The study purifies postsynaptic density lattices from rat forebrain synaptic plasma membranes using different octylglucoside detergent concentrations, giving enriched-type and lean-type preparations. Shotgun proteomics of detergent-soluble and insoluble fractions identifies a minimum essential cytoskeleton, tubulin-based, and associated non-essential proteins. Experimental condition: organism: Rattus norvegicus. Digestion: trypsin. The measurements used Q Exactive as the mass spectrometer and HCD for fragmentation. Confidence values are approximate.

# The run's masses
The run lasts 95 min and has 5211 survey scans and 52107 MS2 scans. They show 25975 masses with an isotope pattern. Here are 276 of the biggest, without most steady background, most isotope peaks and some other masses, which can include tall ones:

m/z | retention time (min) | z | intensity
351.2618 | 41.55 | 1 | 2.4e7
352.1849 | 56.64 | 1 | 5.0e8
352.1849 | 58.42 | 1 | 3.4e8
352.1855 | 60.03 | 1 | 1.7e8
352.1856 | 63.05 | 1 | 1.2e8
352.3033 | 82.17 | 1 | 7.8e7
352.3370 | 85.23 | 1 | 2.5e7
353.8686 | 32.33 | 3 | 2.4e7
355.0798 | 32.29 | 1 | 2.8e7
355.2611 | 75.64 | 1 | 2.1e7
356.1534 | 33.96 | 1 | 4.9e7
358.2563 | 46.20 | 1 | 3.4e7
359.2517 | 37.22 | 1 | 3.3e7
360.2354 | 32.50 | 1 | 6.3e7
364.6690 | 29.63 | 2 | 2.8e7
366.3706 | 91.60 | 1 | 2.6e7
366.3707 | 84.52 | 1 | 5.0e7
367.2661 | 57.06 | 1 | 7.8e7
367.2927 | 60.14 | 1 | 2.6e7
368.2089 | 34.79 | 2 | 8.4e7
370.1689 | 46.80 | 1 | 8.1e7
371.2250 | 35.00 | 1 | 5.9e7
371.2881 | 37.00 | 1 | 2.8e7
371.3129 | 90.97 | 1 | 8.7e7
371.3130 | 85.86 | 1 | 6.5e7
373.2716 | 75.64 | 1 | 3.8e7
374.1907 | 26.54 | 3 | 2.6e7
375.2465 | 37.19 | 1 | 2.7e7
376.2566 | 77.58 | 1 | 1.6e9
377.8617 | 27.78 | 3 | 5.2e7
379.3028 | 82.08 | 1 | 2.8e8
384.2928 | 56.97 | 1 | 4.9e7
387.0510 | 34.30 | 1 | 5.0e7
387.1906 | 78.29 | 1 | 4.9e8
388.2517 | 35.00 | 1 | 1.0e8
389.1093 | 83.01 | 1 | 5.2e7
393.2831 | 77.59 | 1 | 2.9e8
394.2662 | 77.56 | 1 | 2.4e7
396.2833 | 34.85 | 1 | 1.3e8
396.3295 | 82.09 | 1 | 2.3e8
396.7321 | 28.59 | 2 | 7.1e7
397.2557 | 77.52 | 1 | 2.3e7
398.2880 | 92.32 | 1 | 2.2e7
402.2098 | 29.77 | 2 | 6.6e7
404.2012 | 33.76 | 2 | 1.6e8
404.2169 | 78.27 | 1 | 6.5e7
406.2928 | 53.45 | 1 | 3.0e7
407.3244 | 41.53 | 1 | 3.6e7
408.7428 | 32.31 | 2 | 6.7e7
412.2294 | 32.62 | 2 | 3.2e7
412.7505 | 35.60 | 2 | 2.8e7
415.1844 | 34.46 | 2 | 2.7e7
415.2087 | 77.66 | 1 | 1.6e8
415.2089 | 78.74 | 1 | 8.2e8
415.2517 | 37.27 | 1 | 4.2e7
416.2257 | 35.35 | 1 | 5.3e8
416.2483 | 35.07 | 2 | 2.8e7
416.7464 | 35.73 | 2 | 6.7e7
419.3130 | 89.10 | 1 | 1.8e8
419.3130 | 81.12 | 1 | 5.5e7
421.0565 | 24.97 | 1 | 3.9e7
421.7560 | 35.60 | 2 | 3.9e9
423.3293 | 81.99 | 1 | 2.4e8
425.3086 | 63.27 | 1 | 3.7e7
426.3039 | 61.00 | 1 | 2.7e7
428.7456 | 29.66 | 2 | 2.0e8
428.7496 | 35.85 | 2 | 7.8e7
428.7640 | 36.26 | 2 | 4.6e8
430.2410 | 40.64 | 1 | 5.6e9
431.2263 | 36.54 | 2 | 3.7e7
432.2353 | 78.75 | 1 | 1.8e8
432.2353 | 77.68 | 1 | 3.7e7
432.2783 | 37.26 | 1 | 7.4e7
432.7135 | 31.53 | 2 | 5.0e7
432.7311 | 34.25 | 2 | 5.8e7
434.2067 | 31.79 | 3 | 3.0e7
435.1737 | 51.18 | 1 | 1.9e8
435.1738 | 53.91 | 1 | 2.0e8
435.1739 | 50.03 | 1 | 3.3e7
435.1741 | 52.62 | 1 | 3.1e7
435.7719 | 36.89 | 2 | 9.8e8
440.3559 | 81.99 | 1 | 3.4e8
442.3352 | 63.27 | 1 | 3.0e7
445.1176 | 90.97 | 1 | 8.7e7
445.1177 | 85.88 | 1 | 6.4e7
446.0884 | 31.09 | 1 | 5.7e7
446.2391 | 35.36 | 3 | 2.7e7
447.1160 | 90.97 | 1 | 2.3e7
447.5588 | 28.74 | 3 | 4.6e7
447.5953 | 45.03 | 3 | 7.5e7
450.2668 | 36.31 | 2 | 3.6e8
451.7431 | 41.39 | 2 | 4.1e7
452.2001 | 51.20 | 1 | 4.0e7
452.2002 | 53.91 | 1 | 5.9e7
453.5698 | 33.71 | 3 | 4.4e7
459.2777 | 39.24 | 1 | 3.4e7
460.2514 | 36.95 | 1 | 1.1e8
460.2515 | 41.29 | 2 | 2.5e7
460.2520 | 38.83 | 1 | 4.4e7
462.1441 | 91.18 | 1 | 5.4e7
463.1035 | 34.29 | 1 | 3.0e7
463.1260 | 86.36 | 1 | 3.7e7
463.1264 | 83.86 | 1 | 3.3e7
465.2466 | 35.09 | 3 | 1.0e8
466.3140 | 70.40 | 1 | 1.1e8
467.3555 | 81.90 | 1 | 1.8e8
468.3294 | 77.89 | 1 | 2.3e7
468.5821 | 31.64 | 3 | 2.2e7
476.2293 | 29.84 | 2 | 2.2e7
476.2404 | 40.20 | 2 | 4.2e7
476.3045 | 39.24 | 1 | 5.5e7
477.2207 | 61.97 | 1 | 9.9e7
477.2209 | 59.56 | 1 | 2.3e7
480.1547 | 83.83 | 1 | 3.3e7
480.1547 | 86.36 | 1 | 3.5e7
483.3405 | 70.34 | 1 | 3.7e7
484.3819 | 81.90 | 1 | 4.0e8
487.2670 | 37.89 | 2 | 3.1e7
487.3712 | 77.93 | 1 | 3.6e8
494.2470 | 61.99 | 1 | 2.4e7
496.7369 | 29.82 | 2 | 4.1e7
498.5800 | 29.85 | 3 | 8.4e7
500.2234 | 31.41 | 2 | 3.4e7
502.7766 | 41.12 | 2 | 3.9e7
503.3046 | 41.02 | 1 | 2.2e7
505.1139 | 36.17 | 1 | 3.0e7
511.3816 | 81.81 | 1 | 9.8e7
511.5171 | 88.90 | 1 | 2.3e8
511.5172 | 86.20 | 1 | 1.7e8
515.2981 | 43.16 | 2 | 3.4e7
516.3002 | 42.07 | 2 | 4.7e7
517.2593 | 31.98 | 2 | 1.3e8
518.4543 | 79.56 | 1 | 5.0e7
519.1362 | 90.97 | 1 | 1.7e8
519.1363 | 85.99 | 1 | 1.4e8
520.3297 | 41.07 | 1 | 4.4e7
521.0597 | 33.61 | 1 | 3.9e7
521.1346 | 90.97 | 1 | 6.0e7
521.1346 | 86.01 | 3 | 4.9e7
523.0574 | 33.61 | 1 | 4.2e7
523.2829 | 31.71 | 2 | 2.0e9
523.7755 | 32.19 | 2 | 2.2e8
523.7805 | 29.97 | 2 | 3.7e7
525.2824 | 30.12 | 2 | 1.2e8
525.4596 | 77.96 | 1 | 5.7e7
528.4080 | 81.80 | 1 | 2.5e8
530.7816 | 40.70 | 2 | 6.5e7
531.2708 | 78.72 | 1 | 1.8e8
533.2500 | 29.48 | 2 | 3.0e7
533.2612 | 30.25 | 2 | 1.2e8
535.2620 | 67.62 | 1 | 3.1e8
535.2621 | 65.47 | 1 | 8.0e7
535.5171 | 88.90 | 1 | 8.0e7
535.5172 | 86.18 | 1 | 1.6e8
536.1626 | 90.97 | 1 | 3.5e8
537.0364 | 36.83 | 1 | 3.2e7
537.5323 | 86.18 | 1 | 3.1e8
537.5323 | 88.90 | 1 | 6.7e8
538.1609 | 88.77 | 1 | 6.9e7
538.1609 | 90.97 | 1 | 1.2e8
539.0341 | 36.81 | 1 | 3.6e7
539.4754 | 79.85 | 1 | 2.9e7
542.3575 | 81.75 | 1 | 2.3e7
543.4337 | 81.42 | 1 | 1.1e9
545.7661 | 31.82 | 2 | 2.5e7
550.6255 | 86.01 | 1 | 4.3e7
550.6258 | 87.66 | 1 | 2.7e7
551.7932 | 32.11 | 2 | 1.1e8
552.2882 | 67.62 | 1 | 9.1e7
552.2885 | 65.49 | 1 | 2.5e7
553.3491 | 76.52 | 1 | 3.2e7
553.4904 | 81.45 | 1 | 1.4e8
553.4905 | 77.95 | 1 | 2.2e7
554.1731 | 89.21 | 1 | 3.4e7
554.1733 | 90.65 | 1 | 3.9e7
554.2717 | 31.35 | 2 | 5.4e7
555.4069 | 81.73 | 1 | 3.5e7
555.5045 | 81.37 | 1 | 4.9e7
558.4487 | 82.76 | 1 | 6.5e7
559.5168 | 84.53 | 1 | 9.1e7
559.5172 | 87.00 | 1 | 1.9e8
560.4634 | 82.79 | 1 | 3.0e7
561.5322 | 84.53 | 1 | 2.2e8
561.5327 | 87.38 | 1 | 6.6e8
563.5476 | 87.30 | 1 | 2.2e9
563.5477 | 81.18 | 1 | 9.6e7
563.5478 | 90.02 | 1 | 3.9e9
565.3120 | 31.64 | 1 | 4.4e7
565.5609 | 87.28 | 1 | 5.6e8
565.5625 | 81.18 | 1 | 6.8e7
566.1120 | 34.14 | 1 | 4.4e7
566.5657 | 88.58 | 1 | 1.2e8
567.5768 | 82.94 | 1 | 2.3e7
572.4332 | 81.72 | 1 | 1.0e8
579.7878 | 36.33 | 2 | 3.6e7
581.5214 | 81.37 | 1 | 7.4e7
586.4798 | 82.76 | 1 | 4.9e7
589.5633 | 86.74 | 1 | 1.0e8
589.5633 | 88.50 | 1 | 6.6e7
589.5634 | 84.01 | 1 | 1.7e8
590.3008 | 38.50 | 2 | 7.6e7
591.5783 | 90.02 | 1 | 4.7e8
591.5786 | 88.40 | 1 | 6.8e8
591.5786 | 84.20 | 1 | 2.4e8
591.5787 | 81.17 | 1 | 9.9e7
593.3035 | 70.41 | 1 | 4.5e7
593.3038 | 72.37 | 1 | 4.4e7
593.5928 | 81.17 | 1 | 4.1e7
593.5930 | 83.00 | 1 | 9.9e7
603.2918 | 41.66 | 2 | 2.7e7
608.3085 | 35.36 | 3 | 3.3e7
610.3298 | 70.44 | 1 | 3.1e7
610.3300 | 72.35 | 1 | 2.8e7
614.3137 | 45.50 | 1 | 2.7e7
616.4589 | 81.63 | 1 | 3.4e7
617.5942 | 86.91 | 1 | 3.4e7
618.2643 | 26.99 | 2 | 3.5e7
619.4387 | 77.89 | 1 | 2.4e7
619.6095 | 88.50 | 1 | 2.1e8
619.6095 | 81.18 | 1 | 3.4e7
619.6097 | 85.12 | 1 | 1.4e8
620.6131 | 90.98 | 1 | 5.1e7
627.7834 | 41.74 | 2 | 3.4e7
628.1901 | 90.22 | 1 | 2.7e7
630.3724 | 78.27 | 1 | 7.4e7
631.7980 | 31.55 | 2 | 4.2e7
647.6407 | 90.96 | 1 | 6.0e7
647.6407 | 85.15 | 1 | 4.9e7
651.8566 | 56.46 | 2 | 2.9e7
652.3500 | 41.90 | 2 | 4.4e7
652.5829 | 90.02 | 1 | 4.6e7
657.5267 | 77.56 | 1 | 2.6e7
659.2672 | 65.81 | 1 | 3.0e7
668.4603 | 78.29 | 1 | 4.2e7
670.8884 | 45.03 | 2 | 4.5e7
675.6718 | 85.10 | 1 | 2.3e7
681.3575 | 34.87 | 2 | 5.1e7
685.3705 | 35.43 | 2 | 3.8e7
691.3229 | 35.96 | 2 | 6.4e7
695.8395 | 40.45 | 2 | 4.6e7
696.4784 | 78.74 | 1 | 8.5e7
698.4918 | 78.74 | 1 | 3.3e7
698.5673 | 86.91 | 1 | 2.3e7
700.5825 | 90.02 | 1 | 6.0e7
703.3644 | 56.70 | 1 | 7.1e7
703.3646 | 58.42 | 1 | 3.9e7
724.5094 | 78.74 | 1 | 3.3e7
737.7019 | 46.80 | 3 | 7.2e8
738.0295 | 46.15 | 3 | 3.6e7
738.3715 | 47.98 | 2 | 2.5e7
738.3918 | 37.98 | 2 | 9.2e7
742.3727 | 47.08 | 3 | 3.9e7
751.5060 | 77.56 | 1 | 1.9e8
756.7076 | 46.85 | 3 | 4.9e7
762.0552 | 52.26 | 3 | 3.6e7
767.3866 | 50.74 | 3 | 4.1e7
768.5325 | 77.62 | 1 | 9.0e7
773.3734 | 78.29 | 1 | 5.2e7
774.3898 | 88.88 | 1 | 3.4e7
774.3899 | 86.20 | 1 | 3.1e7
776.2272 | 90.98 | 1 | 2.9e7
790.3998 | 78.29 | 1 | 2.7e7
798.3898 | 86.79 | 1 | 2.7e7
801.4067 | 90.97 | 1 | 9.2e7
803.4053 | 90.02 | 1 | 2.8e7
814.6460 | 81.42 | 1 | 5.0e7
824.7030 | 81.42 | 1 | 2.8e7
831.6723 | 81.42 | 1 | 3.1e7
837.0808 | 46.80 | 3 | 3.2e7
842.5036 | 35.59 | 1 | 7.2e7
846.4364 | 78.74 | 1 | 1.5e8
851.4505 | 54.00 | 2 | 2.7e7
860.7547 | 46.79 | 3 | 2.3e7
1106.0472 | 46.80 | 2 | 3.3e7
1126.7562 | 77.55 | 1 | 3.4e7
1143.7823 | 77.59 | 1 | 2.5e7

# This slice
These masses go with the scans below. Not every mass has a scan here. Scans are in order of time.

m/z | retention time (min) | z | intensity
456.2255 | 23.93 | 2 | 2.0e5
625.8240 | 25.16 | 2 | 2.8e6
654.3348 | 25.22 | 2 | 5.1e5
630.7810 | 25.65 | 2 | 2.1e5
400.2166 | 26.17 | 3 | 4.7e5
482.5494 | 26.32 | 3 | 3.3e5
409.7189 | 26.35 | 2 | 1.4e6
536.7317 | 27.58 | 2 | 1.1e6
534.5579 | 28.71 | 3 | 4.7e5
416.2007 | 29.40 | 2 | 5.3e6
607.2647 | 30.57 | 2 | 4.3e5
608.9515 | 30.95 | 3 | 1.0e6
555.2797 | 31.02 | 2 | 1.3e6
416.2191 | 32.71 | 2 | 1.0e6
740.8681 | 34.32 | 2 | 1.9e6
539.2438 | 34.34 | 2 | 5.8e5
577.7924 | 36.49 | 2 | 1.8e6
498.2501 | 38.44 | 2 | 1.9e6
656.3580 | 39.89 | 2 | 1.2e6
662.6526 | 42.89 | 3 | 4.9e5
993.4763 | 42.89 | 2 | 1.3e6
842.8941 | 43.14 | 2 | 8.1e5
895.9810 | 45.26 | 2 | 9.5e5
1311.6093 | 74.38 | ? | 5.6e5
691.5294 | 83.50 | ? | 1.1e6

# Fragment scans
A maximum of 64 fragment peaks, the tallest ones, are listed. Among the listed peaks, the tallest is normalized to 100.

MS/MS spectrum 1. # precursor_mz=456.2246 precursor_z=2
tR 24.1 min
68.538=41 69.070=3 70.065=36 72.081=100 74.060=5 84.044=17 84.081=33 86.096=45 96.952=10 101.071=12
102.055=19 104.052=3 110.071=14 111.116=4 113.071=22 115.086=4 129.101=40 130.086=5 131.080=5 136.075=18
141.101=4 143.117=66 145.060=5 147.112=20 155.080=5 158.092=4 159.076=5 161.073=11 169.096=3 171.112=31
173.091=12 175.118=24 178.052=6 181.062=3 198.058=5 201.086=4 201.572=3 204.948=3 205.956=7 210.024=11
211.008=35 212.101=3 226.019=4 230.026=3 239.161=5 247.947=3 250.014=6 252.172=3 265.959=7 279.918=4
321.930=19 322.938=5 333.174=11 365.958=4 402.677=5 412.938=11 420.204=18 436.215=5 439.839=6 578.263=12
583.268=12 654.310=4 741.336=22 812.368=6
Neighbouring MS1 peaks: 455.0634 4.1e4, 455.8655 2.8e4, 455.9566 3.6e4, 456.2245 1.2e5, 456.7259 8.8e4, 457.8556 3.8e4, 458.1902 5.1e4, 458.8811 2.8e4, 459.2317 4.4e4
Hits: {"VASAYSGEK": "99%"}
Assigned peaks:
imm V	72.081
imm E-H2O	84.044
imm K-NH3	84.081
imm E	102.055
y1-H2O	129.101
y1-NH3	130.086
imm Y	136.075
a2	143.117
y1	147.112
b2	171.112
y3	333.174
y4	420.204
y5	583.268
y6	654.310
y7	741.336
y8	812.368

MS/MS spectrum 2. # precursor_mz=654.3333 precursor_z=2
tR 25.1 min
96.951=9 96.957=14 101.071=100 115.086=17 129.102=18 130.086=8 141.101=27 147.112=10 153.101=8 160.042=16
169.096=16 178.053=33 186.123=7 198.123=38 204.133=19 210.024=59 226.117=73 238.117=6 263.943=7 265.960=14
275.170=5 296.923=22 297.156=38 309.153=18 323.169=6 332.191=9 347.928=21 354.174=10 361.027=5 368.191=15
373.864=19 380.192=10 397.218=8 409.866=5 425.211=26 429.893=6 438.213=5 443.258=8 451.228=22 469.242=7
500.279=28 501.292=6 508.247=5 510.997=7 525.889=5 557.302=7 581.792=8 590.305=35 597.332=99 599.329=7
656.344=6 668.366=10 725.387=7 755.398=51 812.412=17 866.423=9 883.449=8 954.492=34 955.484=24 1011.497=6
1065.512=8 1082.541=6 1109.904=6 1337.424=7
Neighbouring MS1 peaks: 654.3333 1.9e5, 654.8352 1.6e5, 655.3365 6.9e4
Hits: {"[Carbamidomethyl]-APQAQSAPGPAGAK": "80%", "another sequence or form": "20%"}
Assigned peaks:
a1	101.071
y1-H2O	129.102
y1-NH3	130.086
int(AP-CO)	141.101
y1	147.112
int(AP)	169.096
a2	198.123
b2	226.117
y3	275.170
int(PQA)	297.156
int(APGP)	323.169
b3	354.174
int(PGPAG)	380.192
a4	397.218
b4	425.211
y5	443.258
int(PGPAGA)	451.228
y11-NH3++	469.242
y6	500.279
y13-NH3++	581.792
y13++	590.305
y7	597.332
y8	668.366
y9	755.398
y10-NH3	866.423
y10	883.449
y11	954.492
y12	1082.541

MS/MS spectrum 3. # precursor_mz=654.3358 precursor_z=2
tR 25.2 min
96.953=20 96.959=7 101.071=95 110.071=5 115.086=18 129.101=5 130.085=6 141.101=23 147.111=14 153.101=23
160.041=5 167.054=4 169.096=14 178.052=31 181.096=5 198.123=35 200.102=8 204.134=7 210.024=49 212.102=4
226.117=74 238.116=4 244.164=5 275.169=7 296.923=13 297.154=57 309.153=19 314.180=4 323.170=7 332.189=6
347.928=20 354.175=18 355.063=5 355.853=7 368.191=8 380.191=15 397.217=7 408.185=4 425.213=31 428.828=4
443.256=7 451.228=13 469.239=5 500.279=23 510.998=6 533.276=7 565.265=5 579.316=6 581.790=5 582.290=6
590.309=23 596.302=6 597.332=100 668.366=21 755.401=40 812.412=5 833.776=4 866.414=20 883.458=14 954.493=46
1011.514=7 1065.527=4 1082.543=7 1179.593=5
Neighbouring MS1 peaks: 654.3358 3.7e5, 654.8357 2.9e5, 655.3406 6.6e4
Hits: {"[Carbamidomethyl]-APQAQSAPGPAGAK": "80%", "another sequence or form": "20%"}
Assigned peaks:
a1	101.071
y1-H2O	129.101
y1-NH3	130.085
int(AP-CO)	141.101
y1	147.111
int(AP)	169.096
a2	198.123
int(QA)	200.102
b2	226.117
y3	275.169
int(PQA)	297.154
int(APGP)	323.170
b3	354.175
int(PGPAG)	380.191
a4	397.217
b4-NH3	408.185
b4	425.213
y5	443.256
int(PGPAGA)	451.228
y11-NH3++	469.239
y6	500.279
y13-NH3++	581.790
y13-NH3++ isotope	582.290
y13++	590.309
y7	597.332
y8	668.366
y9	755.401
y10	883.458
y11	954.493
y12-NH3	1065.527
y12	1082.543
y13	1179.593

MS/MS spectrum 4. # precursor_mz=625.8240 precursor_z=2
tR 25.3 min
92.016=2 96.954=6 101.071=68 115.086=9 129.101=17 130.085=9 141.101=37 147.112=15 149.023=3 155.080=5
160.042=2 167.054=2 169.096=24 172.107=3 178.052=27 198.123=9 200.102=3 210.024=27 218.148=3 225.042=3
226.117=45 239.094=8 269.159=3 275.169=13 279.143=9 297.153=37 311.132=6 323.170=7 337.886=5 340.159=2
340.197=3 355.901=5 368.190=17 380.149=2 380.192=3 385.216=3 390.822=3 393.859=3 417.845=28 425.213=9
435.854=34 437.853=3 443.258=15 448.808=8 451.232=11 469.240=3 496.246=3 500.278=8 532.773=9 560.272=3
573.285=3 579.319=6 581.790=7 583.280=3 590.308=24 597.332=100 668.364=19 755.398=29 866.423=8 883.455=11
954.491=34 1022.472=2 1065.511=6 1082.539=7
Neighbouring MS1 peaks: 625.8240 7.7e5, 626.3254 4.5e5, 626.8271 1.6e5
Hits: {"APQAQSAPGPAGAK": "99%"}
Assigned peaks:
imm Q	101.071
y1-H2O	129.101
y1-NH3	130.085
a2	141.101
y1	147.112
int(PG)	155.080
b2	169.096
int(QA-CO)	172.107
int(PQ-CO)	198.123
int(QA)	200.102
y2	218.148
int(PQ)	226.117
a3	269.159
y3	275.169
b3-H2O	279.143
b3	297.153
int(APGP)	323.170
a4	340.197
b4	368.190
int(PGPAG)	380.192
int(PQAQ)	425.213
y5	443.258
y11-NH3++	469.240
b5	496.246
y6	500.278
y12-H2O++	532.773
y13-NH3++	581.790
b6	583.280
y13++	590.308
y7	597.332
y8	668.364
y9	755.398
y10-NH3	866.423
y10	883.455
y11	954.491
y12-NH3	1065.511
y12	1082.539

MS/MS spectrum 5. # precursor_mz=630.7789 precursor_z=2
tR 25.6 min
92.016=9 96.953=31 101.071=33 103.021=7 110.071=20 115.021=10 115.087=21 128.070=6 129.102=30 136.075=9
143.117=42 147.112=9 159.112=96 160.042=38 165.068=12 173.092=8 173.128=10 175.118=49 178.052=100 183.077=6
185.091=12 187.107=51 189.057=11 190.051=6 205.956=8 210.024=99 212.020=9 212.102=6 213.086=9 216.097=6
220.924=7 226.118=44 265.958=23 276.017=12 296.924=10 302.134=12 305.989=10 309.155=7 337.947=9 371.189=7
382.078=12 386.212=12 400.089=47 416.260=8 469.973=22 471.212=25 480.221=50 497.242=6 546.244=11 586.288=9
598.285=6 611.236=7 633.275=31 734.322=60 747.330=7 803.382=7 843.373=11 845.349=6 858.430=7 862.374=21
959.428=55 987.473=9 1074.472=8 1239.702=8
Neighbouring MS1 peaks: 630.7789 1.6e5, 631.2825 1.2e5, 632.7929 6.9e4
Hits: {"SVDPQTSC[Carbamidomethyl]PNR": "99%"}
Assigned peaks:
imm Q	101.071
a2	159.112
y1	175.118
b2	187.107
b3	302.134
y3	386.212
y8-H2O++	471.212
y8++	480.221
y4	546.244
y5	633.275
y6	734.322
y7-NH3	845.349
y7	862.374
y8	959.428
y9	1074.472

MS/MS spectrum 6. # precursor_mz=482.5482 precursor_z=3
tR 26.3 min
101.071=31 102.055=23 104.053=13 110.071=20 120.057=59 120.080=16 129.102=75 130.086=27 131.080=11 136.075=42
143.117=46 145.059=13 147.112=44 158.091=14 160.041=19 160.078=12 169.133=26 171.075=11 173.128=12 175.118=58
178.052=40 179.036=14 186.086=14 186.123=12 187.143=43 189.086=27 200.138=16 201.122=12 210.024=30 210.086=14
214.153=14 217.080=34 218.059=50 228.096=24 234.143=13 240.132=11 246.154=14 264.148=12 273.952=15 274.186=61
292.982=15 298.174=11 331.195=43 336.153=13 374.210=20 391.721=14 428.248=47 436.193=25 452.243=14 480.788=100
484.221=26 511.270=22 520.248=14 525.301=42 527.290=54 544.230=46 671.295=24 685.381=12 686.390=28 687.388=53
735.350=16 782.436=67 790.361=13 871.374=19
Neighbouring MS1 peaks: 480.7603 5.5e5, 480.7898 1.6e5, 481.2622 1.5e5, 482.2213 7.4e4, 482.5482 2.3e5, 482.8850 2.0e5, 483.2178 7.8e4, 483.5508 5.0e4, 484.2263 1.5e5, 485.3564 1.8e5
Hits: {"GSTISEAEC[Carbamidomethyl]HQAR": "99%"}
Assigned peaks:
imm Q	101.071
imm E	102.055
imm H	110.071
b2	145.059
y1-NH3	158.091
y1	175.118
b3-H2O	228.096
y2	246.154
y5++	336.153
y3	374.210
y7++	436.193
y4	511.270
y9++	544.230
y5	671.295
y7	871.374

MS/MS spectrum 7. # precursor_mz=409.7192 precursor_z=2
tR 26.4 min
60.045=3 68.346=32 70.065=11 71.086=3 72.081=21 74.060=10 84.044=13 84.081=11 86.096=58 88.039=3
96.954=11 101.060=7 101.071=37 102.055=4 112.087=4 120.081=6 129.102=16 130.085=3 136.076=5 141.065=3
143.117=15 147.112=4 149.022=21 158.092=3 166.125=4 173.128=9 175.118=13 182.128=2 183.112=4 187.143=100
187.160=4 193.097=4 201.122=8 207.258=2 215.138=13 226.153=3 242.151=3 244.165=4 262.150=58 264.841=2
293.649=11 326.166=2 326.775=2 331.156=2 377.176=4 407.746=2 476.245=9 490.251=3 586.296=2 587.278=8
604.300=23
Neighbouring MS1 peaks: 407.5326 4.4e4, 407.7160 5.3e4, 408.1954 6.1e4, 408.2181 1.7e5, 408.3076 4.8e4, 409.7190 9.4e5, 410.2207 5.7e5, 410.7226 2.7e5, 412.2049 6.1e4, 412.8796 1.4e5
Hits: {"TLQVDSR": "99%"}
Assigned peaks:
imm S	60.045
imm V	72.081
a1	74.060
imm Q-NH3	84.044
imm L/I	86.096
imm D	88.039
imm Q	101.071
imm R-NH3	112.087
y1-NH3	158.092
y1	175.118
a2	187.143
b2	215.138
int(LQ)	242.151
y2	262.150
y5-H2O++	293.649
b3-NH3	326.166
y3	377.176
y4	476.245
y5-H2O	586.296
y5-NH3	587.278
y5	604.300

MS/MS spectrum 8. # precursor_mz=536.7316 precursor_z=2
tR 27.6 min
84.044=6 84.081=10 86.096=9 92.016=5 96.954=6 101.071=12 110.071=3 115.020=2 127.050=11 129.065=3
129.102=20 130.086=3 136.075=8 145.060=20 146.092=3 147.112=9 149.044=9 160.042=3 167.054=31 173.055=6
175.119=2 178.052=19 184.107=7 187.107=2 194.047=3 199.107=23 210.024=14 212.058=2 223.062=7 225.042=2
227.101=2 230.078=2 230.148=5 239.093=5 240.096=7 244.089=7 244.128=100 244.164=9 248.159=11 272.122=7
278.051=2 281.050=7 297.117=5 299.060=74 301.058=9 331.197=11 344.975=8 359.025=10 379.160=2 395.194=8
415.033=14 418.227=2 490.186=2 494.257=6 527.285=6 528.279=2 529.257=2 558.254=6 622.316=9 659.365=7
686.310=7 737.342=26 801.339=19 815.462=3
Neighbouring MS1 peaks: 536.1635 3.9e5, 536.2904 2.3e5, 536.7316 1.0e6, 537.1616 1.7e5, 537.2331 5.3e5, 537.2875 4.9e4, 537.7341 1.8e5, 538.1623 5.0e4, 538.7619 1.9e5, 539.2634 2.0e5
Hits: unidentified

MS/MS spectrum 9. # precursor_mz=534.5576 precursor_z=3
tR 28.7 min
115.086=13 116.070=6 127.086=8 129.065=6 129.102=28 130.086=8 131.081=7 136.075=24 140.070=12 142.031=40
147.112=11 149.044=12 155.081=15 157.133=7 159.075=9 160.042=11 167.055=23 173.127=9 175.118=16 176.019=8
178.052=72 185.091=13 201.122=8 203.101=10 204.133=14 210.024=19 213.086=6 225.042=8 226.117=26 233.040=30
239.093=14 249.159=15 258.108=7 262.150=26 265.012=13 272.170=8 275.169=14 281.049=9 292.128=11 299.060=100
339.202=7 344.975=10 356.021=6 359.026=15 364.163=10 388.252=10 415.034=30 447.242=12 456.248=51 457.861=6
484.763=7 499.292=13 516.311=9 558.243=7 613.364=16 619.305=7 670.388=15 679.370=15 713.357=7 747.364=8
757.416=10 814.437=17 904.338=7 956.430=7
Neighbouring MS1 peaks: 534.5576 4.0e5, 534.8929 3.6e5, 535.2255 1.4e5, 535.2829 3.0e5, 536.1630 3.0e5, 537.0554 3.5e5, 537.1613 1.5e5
Hits: {"ETPQLEAC[Carbamidomethyl]DGHGC[Carbamidomethyl]K": "90%"}
Assigned peaks:
y1-H2O	129.102
y1-NH3	130.086
y1	147.112
a2	203.101
b2-H2O	213.086
y3	364.163
y12+++	457.861
y5	558.243
y8	904.338

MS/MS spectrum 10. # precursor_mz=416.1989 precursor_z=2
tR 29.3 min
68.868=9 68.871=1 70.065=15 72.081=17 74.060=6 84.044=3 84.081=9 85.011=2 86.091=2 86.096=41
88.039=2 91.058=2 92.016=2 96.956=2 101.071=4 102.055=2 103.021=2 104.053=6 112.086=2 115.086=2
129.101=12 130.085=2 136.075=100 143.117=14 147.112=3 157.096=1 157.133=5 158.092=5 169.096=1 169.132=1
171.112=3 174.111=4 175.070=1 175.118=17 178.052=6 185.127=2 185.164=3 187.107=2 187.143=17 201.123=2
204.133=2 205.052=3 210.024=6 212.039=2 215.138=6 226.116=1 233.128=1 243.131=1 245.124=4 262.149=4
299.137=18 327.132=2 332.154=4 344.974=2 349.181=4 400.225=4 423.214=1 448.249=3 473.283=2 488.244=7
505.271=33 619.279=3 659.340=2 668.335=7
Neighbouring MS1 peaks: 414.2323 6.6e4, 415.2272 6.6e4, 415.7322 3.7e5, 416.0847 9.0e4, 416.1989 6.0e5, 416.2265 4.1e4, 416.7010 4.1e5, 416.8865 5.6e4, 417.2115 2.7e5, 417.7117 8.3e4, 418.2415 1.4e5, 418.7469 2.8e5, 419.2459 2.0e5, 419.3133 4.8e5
Hits: {"YYGVSSR": "90%"}
Assigned peaks:
imm V	72.081
imm R-NH3	112.086
int(GV-CO)	129.101
imm Y	136.075
int(GV)	157.096
y1-NH3	158.092
int(VS-H2O)	169.096
int(SS)	175.070
y1	175.118
int(VS)	187.107
y2-NH3	245.124
y2	262.149
a2	299.137
b2	327.132
y3-NH3	332.154
y3	349.181
y4	448.249
y5-NH3	488.244
y5	505.271
y6	668.335

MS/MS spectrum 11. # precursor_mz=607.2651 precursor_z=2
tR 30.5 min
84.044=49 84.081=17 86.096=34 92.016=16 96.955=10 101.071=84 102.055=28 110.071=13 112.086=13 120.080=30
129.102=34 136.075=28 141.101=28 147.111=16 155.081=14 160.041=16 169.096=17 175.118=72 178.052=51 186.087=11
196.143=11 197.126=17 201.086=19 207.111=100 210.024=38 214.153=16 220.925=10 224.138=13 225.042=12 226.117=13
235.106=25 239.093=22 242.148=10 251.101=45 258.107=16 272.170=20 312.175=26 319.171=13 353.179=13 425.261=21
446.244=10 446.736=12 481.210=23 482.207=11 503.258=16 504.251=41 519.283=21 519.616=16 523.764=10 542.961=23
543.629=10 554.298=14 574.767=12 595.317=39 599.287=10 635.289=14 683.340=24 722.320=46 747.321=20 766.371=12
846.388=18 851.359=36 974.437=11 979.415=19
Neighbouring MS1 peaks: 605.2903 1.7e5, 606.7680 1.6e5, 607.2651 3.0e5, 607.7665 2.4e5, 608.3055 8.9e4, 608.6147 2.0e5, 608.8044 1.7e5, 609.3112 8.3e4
Hits: {"SFQESMGQGSR": "99%"}
Assigned peaks:
imm E-H2O	84.044
imm Q	101.071
imm E	102.055
imm R-NH3	112.086
imm F	120.080
y1	175.118
a2	207.111
b2	235.106
y3	319.171
y9-H2O++	481.210
y5	504.251
y6	635.289
y7	722.320
y8	851.359
y9	979.415

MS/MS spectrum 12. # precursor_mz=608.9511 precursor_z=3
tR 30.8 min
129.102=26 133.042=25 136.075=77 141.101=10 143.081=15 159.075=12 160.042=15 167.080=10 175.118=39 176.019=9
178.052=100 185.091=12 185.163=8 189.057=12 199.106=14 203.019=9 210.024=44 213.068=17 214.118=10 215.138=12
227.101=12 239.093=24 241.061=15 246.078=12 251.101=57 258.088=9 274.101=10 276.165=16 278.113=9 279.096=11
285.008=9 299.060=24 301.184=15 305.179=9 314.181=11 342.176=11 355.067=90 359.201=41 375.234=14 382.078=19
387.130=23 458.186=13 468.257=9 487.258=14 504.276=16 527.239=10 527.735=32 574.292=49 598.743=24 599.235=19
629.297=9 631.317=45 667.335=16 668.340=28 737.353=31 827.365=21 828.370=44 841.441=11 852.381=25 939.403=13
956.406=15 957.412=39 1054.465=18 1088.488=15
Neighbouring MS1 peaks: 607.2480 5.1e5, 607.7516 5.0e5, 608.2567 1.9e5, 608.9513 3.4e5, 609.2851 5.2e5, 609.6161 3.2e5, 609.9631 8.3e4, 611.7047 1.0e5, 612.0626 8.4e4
Hits: {"KGQPGYPSSADYSQPSR": "99%"}
Assigned peaks:
imm Y	136.075
y1	175.118
int(SAD)	274.101
b3	314.181
y3-NH3	342.176
y3	359.201
int(PSSAD)	458.186
b5	468.257
y4	487.258
y5	574.292
b6	631.317
y6	737.353
y7	852.381
b11	1088.488

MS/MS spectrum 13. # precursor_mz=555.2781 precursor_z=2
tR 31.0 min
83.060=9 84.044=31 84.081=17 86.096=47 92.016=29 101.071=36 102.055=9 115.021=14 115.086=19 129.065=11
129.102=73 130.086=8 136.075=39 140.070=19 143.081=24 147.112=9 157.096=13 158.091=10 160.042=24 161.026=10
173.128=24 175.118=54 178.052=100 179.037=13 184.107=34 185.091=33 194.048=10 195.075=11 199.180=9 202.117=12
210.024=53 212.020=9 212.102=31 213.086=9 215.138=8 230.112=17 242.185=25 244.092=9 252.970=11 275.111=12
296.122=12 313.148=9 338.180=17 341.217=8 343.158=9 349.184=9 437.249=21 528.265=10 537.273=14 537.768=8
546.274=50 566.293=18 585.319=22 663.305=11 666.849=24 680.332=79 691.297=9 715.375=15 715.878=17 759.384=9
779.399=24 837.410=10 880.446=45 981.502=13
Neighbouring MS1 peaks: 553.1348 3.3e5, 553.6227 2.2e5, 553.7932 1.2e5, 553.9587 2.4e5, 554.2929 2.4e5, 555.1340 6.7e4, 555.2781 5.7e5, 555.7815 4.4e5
Hits: {"QTTVNEVYR": "99%"}
Assigned peaks:
imm E-H2O	84.044
a1	101.071
imm E	102.055
imm Y	136.075
y1-NH3	158.091
y1	175.118
a2	202.117
b2-H2O	212.102
b2-NH3	213.086
b2	230.112
b3-H2O	313.148
y2	338.180
int(VNE)	343.158
y3	437.249
parent-H2O++	546.274
y4	566.293
y5-NH3	663.305
y5	680.332
y6	779.399
y7	880.446
y8	981.502

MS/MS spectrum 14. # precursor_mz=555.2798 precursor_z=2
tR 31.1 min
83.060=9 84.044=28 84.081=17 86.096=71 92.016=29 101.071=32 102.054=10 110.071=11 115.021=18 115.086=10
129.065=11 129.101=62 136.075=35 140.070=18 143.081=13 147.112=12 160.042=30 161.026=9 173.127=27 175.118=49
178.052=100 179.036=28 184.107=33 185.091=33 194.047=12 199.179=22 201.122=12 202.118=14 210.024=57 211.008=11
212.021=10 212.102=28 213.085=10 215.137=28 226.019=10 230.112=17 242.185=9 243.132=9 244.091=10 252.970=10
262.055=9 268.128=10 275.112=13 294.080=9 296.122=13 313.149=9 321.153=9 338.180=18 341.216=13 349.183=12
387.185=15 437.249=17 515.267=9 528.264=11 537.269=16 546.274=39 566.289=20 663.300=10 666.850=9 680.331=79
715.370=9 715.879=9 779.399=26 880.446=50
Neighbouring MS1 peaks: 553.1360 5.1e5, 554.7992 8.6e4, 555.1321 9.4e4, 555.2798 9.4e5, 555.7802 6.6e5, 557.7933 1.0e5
The same precursor as scan 13 and at about the same time. Shared peaks include that scan's b2, y1, y2, y3, y4, y5, y6 and y7.
Hits: {"QTTVNEVYR": "99%"}
Assigned peaks:
imm E-H2O	84.044
a1	101.071
imm E	102.054
imm Y	136.075
y1	175.118
a2	202.118
b2-H2O	212.102
b2-NH3	213.085
b2	230.112
b3-H2O	313.149
y2-NH3	321.153
y2	338.180
y3	437.249
parent-H2O++	546.274
y4	566.289
y5-NH3	663.300
y5	680.331
y6	779.399
y7	880.446

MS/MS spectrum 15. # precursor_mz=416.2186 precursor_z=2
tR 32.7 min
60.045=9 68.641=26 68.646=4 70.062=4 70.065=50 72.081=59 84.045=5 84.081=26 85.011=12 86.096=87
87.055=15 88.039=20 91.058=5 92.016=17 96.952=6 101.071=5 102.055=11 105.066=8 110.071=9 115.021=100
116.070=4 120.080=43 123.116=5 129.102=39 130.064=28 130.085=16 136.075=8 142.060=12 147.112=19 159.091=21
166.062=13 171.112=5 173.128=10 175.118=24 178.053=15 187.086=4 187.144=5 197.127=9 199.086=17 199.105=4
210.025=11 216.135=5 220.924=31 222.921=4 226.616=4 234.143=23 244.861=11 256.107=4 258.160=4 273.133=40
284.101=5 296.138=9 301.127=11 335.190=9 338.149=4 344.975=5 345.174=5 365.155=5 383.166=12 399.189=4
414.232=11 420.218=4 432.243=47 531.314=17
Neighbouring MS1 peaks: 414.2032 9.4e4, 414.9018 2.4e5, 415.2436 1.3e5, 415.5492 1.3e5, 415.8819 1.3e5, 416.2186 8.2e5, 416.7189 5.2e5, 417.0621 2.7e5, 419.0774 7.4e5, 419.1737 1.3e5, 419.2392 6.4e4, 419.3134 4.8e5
Hits: {"NWVPTSK": "99%"}
Assigned peaks:
imm S	60.045
imm P	70.065
imm V	72.081
imm K-NH3	84.081
a1	87.055
y1-H2O	129.102
y1-NH3	130.085
y1	147.112
imm W	159.091
y2-H2O	216.135
y2	234.143
a2	273.133
b2-NH3	284.101
b2	301.127
y3	335.190
b3-NH3	383.166
y4-H2O	414.232
y4	432.243
y5	531.314

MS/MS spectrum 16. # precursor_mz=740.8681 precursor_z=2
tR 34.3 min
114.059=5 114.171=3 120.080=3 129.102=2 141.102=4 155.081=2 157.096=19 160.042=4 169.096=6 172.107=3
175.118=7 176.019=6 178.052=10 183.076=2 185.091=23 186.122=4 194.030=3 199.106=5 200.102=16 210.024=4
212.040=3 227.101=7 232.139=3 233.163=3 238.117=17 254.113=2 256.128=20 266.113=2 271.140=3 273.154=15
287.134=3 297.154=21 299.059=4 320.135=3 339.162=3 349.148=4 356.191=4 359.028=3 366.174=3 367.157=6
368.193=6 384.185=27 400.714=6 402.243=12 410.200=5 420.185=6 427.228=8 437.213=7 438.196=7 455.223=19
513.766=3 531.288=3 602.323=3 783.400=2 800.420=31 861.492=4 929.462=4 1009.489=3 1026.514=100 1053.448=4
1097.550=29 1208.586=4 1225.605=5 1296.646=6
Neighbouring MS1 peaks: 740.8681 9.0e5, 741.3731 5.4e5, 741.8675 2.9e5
Hits: {"SPAQAPEPTAEGLGR": "99%"}
Assigned peaks:
int(PA-CO)	141.102
a2	157.096
int(PA)	169.096
int(AQ-CO)	172.107
y1	175.118
b2	185.091
int(PT)	199.106
int(AQ)	200.102
int(PE)	227.101
y2	232.139
b3-H2O	238.117
b3	256.128
int(AQA)	271.140
int(PAQ)	297.154
a4	356.191
b4-H2O	366.174
b4-NH3	367.157
int(PAQA)	368.193
b4	384.185
y8++	400.714
y4	402.243
a5	427.228
b5-H2O	437.213
b5-NH3	438.196
b5	455.223
y10++	513.766
y5	531.288
y6	602.323
y8-NH3	783.400
y8	800.420
y9	929.462
y10-NH3	1009.489
y10	1026.514
y11	1097.550
y12-NH3	1208.586
y12	1225.605
y13	1296.646

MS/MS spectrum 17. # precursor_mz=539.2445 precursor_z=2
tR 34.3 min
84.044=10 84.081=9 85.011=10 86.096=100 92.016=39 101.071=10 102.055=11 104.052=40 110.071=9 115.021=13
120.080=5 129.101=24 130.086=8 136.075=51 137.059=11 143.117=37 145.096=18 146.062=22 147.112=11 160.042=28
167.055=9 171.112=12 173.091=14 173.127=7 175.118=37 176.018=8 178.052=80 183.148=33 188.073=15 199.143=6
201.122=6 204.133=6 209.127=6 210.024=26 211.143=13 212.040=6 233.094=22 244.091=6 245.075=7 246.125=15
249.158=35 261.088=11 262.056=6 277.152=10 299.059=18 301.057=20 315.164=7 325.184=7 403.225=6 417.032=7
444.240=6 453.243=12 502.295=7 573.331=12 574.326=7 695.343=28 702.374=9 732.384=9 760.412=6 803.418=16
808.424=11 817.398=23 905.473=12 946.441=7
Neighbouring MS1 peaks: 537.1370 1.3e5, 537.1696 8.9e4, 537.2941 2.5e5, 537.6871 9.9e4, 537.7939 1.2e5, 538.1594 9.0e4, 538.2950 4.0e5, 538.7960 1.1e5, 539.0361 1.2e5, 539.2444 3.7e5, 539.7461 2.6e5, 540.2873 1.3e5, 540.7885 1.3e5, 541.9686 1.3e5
Hits: {"MEDEAVLDR": "99%"}
Assigned peaks:
imm E-H2O	84.044
imm L/I	86.096
imm E	102.055
imm M	104.052
y1	175.118
a2	233.094
b2	261.088
y3	403.225
y4	502.295
y5	573.331
y6	702.374
y7	817.398
y8	946.441

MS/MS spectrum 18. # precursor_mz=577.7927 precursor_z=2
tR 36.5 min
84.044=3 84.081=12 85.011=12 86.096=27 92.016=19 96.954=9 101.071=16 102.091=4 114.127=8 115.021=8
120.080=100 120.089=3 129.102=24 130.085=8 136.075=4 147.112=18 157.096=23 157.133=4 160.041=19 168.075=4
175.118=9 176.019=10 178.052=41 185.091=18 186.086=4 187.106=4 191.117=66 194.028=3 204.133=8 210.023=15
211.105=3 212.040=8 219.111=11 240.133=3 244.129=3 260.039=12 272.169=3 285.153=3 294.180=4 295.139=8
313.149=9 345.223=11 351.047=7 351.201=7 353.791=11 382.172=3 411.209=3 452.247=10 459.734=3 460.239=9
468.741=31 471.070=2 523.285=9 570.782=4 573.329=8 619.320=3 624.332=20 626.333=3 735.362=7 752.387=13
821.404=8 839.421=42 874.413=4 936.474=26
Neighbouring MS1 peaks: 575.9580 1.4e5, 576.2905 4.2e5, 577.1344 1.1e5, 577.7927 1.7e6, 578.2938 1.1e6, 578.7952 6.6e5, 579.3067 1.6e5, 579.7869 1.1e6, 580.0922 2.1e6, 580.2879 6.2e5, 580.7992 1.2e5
Hits: {"AFPSQTAGTFK": "99%"}
Assigned peaks:
imm Q-NH3	84.044
imm K-NH3	84.081
imm Q	101.071
imm F	120.080
y1-H2O	129.102
y1-NH3	130.085
y1	147.112
int(PS-CO)	157.096
int(PS)	185.091
a2	191.117
b2	219.111
y2	294.180
int(PSQ-H2O)	295.139
int(PSQ)	313.149
y8-H2O++	411.209
y4	452.247
y9-H2O++	459.734
y9++	468.741
y5	523.285
y6	624.332
y7-NH3	735.362
y7	752.387
y8-H2O	821.404
y8	839.421
y9	936.474

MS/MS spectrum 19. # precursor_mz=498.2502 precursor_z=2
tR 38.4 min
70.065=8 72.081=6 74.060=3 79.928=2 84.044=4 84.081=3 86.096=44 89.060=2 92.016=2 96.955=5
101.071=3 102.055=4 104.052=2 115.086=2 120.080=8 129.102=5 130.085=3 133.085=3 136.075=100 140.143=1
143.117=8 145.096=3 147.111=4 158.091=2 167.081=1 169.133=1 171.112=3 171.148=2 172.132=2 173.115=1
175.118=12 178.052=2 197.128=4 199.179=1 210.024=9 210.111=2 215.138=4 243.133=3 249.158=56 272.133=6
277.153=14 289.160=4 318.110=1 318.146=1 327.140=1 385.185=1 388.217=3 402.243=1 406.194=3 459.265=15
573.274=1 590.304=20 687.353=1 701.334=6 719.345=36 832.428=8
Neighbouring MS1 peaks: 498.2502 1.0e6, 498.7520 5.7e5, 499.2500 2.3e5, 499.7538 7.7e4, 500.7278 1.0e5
Hits: {"YLEMGINR": "99%"}
Assigned peaks:
imm E-H2O	84.044
imm L/I	86.096
imm E	102.055
imm M	104.052
imm Y	136.075
int(GI-CO)	143.117
y1-NH3	158.091
int(GI)	171.112
y1	175.118
int(LE-CO)	215.138
int(LE)	243.133
a2	249.158
y2-NH3	272.133
b2	277.153
y2	289.160
int(EMG)	318.110
y3	402.243
b3	406.194
y4	459.265
y5-NH3	573.274
y5	590.304
y6-H2O	701.334
y6	719.345
y7	832.428

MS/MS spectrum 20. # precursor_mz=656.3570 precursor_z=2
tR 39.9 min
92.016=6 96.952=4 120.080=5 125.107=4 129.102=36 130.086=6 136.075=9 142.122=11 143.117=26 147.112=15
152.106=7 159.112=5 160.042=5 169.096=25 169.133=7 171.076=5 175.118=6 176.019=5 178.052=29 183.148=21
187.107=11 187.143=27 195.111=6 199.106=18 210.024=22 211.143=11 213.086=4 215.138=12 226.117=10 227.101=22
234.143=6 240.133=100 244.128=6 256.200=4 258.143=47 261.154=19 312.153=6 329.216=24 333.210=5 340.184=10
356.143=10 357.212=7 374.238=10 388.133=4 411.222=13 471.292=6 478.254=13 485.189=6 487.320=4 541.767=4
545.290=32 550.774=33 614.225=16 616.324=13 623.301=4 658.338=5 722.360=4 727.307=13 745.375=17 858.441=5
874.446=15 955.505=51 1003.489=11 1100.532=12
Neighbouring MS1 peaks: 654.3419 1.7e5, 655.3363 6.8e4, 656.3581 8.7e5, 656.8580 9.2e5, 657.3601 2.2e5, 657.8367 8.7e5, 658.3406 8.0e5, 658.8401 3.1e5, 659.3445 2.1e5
Hits: {"VSAVPIEAPDVSK": "99%"}
Assigned peaks:
y1-H2O	129.102
y1-NH3	130.086
y1	147.112
a2	159.112
b2-H2O	169.096
b2	187.107
y2	234.143
b3-H2O	240.133
b3	258.143
int(PDV)	312.153
a4	329.216
y3	333.210
int(PIE)	340.184
b4	357.212
int(PIEA)	411.222
y9++	478.254
y5	545.290
y6	616.324
int(PIEAPD)	623.301
y7	745.375
y8	858.441
y9	955.505

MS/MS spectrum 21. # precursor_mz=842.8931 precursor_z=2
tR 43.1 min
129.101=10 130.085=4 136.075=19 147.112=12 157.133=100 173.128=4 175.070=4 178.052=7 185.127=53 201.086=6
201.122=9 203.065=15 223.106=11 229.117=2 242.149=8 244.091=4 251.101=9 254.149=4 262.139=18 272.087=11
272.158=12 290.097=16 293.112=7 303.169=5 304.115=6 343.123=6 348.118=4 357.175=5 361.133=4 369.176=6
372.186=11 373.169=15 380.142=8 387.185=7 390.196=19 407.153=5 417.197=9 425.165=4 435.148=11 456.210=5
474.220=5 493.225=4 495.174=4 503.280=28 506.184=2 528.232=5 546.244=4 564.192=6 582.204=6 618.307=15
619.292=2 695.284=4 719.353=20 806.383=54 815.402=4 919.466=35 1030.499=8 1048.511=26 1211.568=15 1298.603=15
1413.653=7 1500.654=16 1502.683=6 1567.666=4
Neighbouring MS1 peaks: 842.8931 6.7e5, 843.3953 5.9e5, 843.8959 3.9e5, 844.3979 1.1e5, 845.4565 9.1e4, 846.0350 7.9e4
Hits: {"ALSDSYELSTDLQDK": "99%"}
Assigned peaks:
y1-H2O	129.101
y1-NH3	130.085
imm Y	136.075
y1	147.112
a2	157.133
int(LS-CO)	173.128
int(SD-CO)	175.070
b2	185.127
int(LS)	201.122
int(SD)	203.065
int(SY-CO)	223.106
int(DL)	229.117
int(LQ)	242.149
int(QD)	244.091
int(SY)	251.101
b3-H2O	254.149
y2	262.139
int(SDS-H2O)	272.087
b3	272.158
int(SDS)	290.097
int(YE)	293.112
int(STD)	304.115
int(DLQ)	357.175
b4-H2O	369.176
y3-H2O	372.186
y3-NH3	373.169
int(SYE)	380.142
b4	387.185
y3	390.196
int(LSTD)	417.197
b5-H2O	456.210
b5	474.220
int(SYEL)	493.225
y4	503.280
y5	618.307
y6	719.353
y7	806.383
y8	919.466
y9-H2O	1030.499
y9	1048.511
y10	1211.568
y11	1298.603
y13	1500.654

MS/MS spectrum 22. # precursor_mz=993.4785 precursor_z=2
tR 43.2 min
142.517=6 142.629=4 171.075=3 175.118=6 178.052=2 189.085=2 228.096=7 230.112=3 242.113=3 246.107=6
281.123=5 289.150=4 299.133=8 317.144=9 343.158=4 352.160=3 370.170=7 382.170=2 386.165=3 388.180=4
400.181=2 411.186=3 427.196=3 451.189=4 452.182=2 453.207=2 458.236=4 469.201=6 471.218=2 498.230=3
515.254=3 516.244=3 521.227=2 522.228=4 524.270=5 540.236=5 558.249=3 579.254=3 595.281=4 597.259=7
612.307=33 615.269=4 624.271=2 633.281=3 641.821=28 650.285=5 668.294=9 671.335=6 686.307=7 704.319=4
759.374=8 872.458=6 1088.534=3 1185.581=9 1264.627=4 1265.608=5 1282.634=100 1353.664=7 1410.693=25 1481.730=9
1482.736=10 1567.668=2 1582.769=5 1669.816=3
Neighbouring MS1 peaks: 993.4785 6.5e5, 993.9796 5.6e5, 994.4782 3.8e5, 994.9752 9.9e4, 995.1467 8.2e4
Hits: {"STGASTAGAPPSELFPGPGER": "99%"}
Assigned peaks:
b2-H2O	171.075
y1	175.118
b2	189.085
b3-H2O	228.096
int(TGA)	230.112
b3	246.107
a4	289.150
b4-H2O	299.133
b4	317.144
b5-H2O	386.165
int(PPSE)	411.186
y4	458.236
y5-NH3	498.230
y5	515.254
int(PPSEL)	524.270
b7-H2O	558.249
y6-NH3	595.281
y6	612.307
b8-H2O	615.269
b8	633.281
y12++	641.821
int(PPSELF)	671.335
b9-H2O	686.307
b9	704.319
y7	759.374
y8	872.458
y10	1088.534
y11	1185.581
y12-H2O	1264.627
y12-NH3	1265.608
y12	1282.634
y13	1353.664
y14	1410.693
y15	1481.730
y15 isotope	1482.736
y16	1582.769
y17	1669.816

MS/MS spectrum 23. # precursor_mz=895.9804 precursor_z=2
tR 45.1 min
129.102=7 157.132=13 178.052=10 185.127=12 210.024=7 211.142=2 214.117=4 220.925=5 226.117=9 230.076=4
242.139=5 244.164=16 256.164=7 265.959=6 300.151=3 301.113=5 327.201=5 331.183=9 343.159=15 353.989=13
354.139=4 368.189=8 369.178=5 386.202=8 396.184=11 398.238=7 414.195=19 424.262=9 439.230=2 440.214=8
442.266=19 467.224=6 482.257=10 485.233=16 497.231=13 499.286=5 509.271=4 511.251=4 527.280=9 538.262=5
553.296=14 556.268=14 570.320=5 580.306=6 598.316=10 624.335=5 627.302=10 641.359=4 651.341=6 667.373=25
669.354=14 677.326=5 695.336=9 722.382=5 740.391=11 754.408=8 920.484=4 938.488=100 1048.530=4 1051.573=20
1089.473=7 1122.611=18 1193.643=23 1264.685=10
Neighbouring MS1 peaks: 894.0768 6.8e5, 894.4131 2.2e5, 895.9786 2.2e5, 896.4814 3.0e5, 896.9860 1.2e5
Hits: {"ALGGDLAAAIPSSPQPTPK": "99%"}
Assigned peaks:
y1-H2O	129.102
a2	157.132
b2	185.127
int(IP)	211.142
int(AAA)	214.117
int(PQ)	226.117
int(GGD)	230.076
y2	244.164
int(LAA)	256.164
int(DLA)	300.151
y3-H2O	327.201
int(LGGD)	343.159
int(PSSP)	369.178
a5	386.202
b5-H2O	396.184
b5	414.195
y4	442.266
int(PSSPQ)	497.231
a6	499.286
b6-H2O	509.271
b6	527.280
y5-NH3	553.296
y5	570.320
b7-H2O	580.306
b7	598.316
y13-NH3++	624.335
a8	641.359
b8-H2O	651.341
y6	667.373
b8	669.354
b9-H2O	722.382
b9	740.391
y7	754.408
y9-H2O	920.484
y9	938.488
y10	1051.573
y11	1122.611
y12	1193.643
y13	1264.685

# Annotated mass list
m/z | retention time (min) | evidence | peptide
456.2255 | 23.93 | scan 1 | VASAYSGEK
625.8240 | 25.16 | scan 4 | APQAQSAPGPAGAK
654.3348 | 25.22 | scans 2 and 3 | [Carbamidomethyl]-APQAQSAPGPAGAK (uncertain)
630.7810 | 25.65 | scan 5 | SVDPQTSC[Carbamidomethyl]PNR
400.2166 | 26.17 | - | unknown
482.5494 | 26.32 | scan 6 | GSTISEAEC[Carbamidomethyl]HQAR
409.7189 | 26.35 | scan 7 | TLQVDSR
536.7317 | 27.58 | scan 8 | unknown
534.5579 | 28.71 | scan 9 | ETPQLEAC[Carbamidomethyl]DGHGC[Carbamidomethyl]K
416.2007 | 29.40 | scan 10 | YYGVSSR
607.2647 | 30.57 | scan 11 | SFQESMGQGSR
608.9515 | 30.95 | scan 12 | KGQPGYPSSADYSQPSR
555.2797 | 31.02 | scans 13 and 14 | QTTVNEVYR
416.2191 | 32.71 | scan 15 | NWVPTSK
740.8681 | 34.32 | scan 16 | SPAQAPEPTAEGLGR
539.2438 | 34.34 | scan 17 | MEDEAVLDR
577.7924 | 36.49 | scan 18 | AFPSQTAGTFK
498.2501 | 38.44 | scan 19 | YLEMGINR
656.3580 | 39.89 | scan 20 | VSAVPIEAPDVSK
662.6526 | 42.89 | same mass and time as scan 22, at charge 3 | STGASTAGAPPSELFPGPGER
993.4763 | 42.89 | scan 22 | STGASTAGAPPSELFPGPGER
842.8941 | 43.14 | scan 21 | ALSDSYELSTDLQDK
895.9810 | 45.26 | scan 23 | ALGGDLAAAIPSSPQPTPK
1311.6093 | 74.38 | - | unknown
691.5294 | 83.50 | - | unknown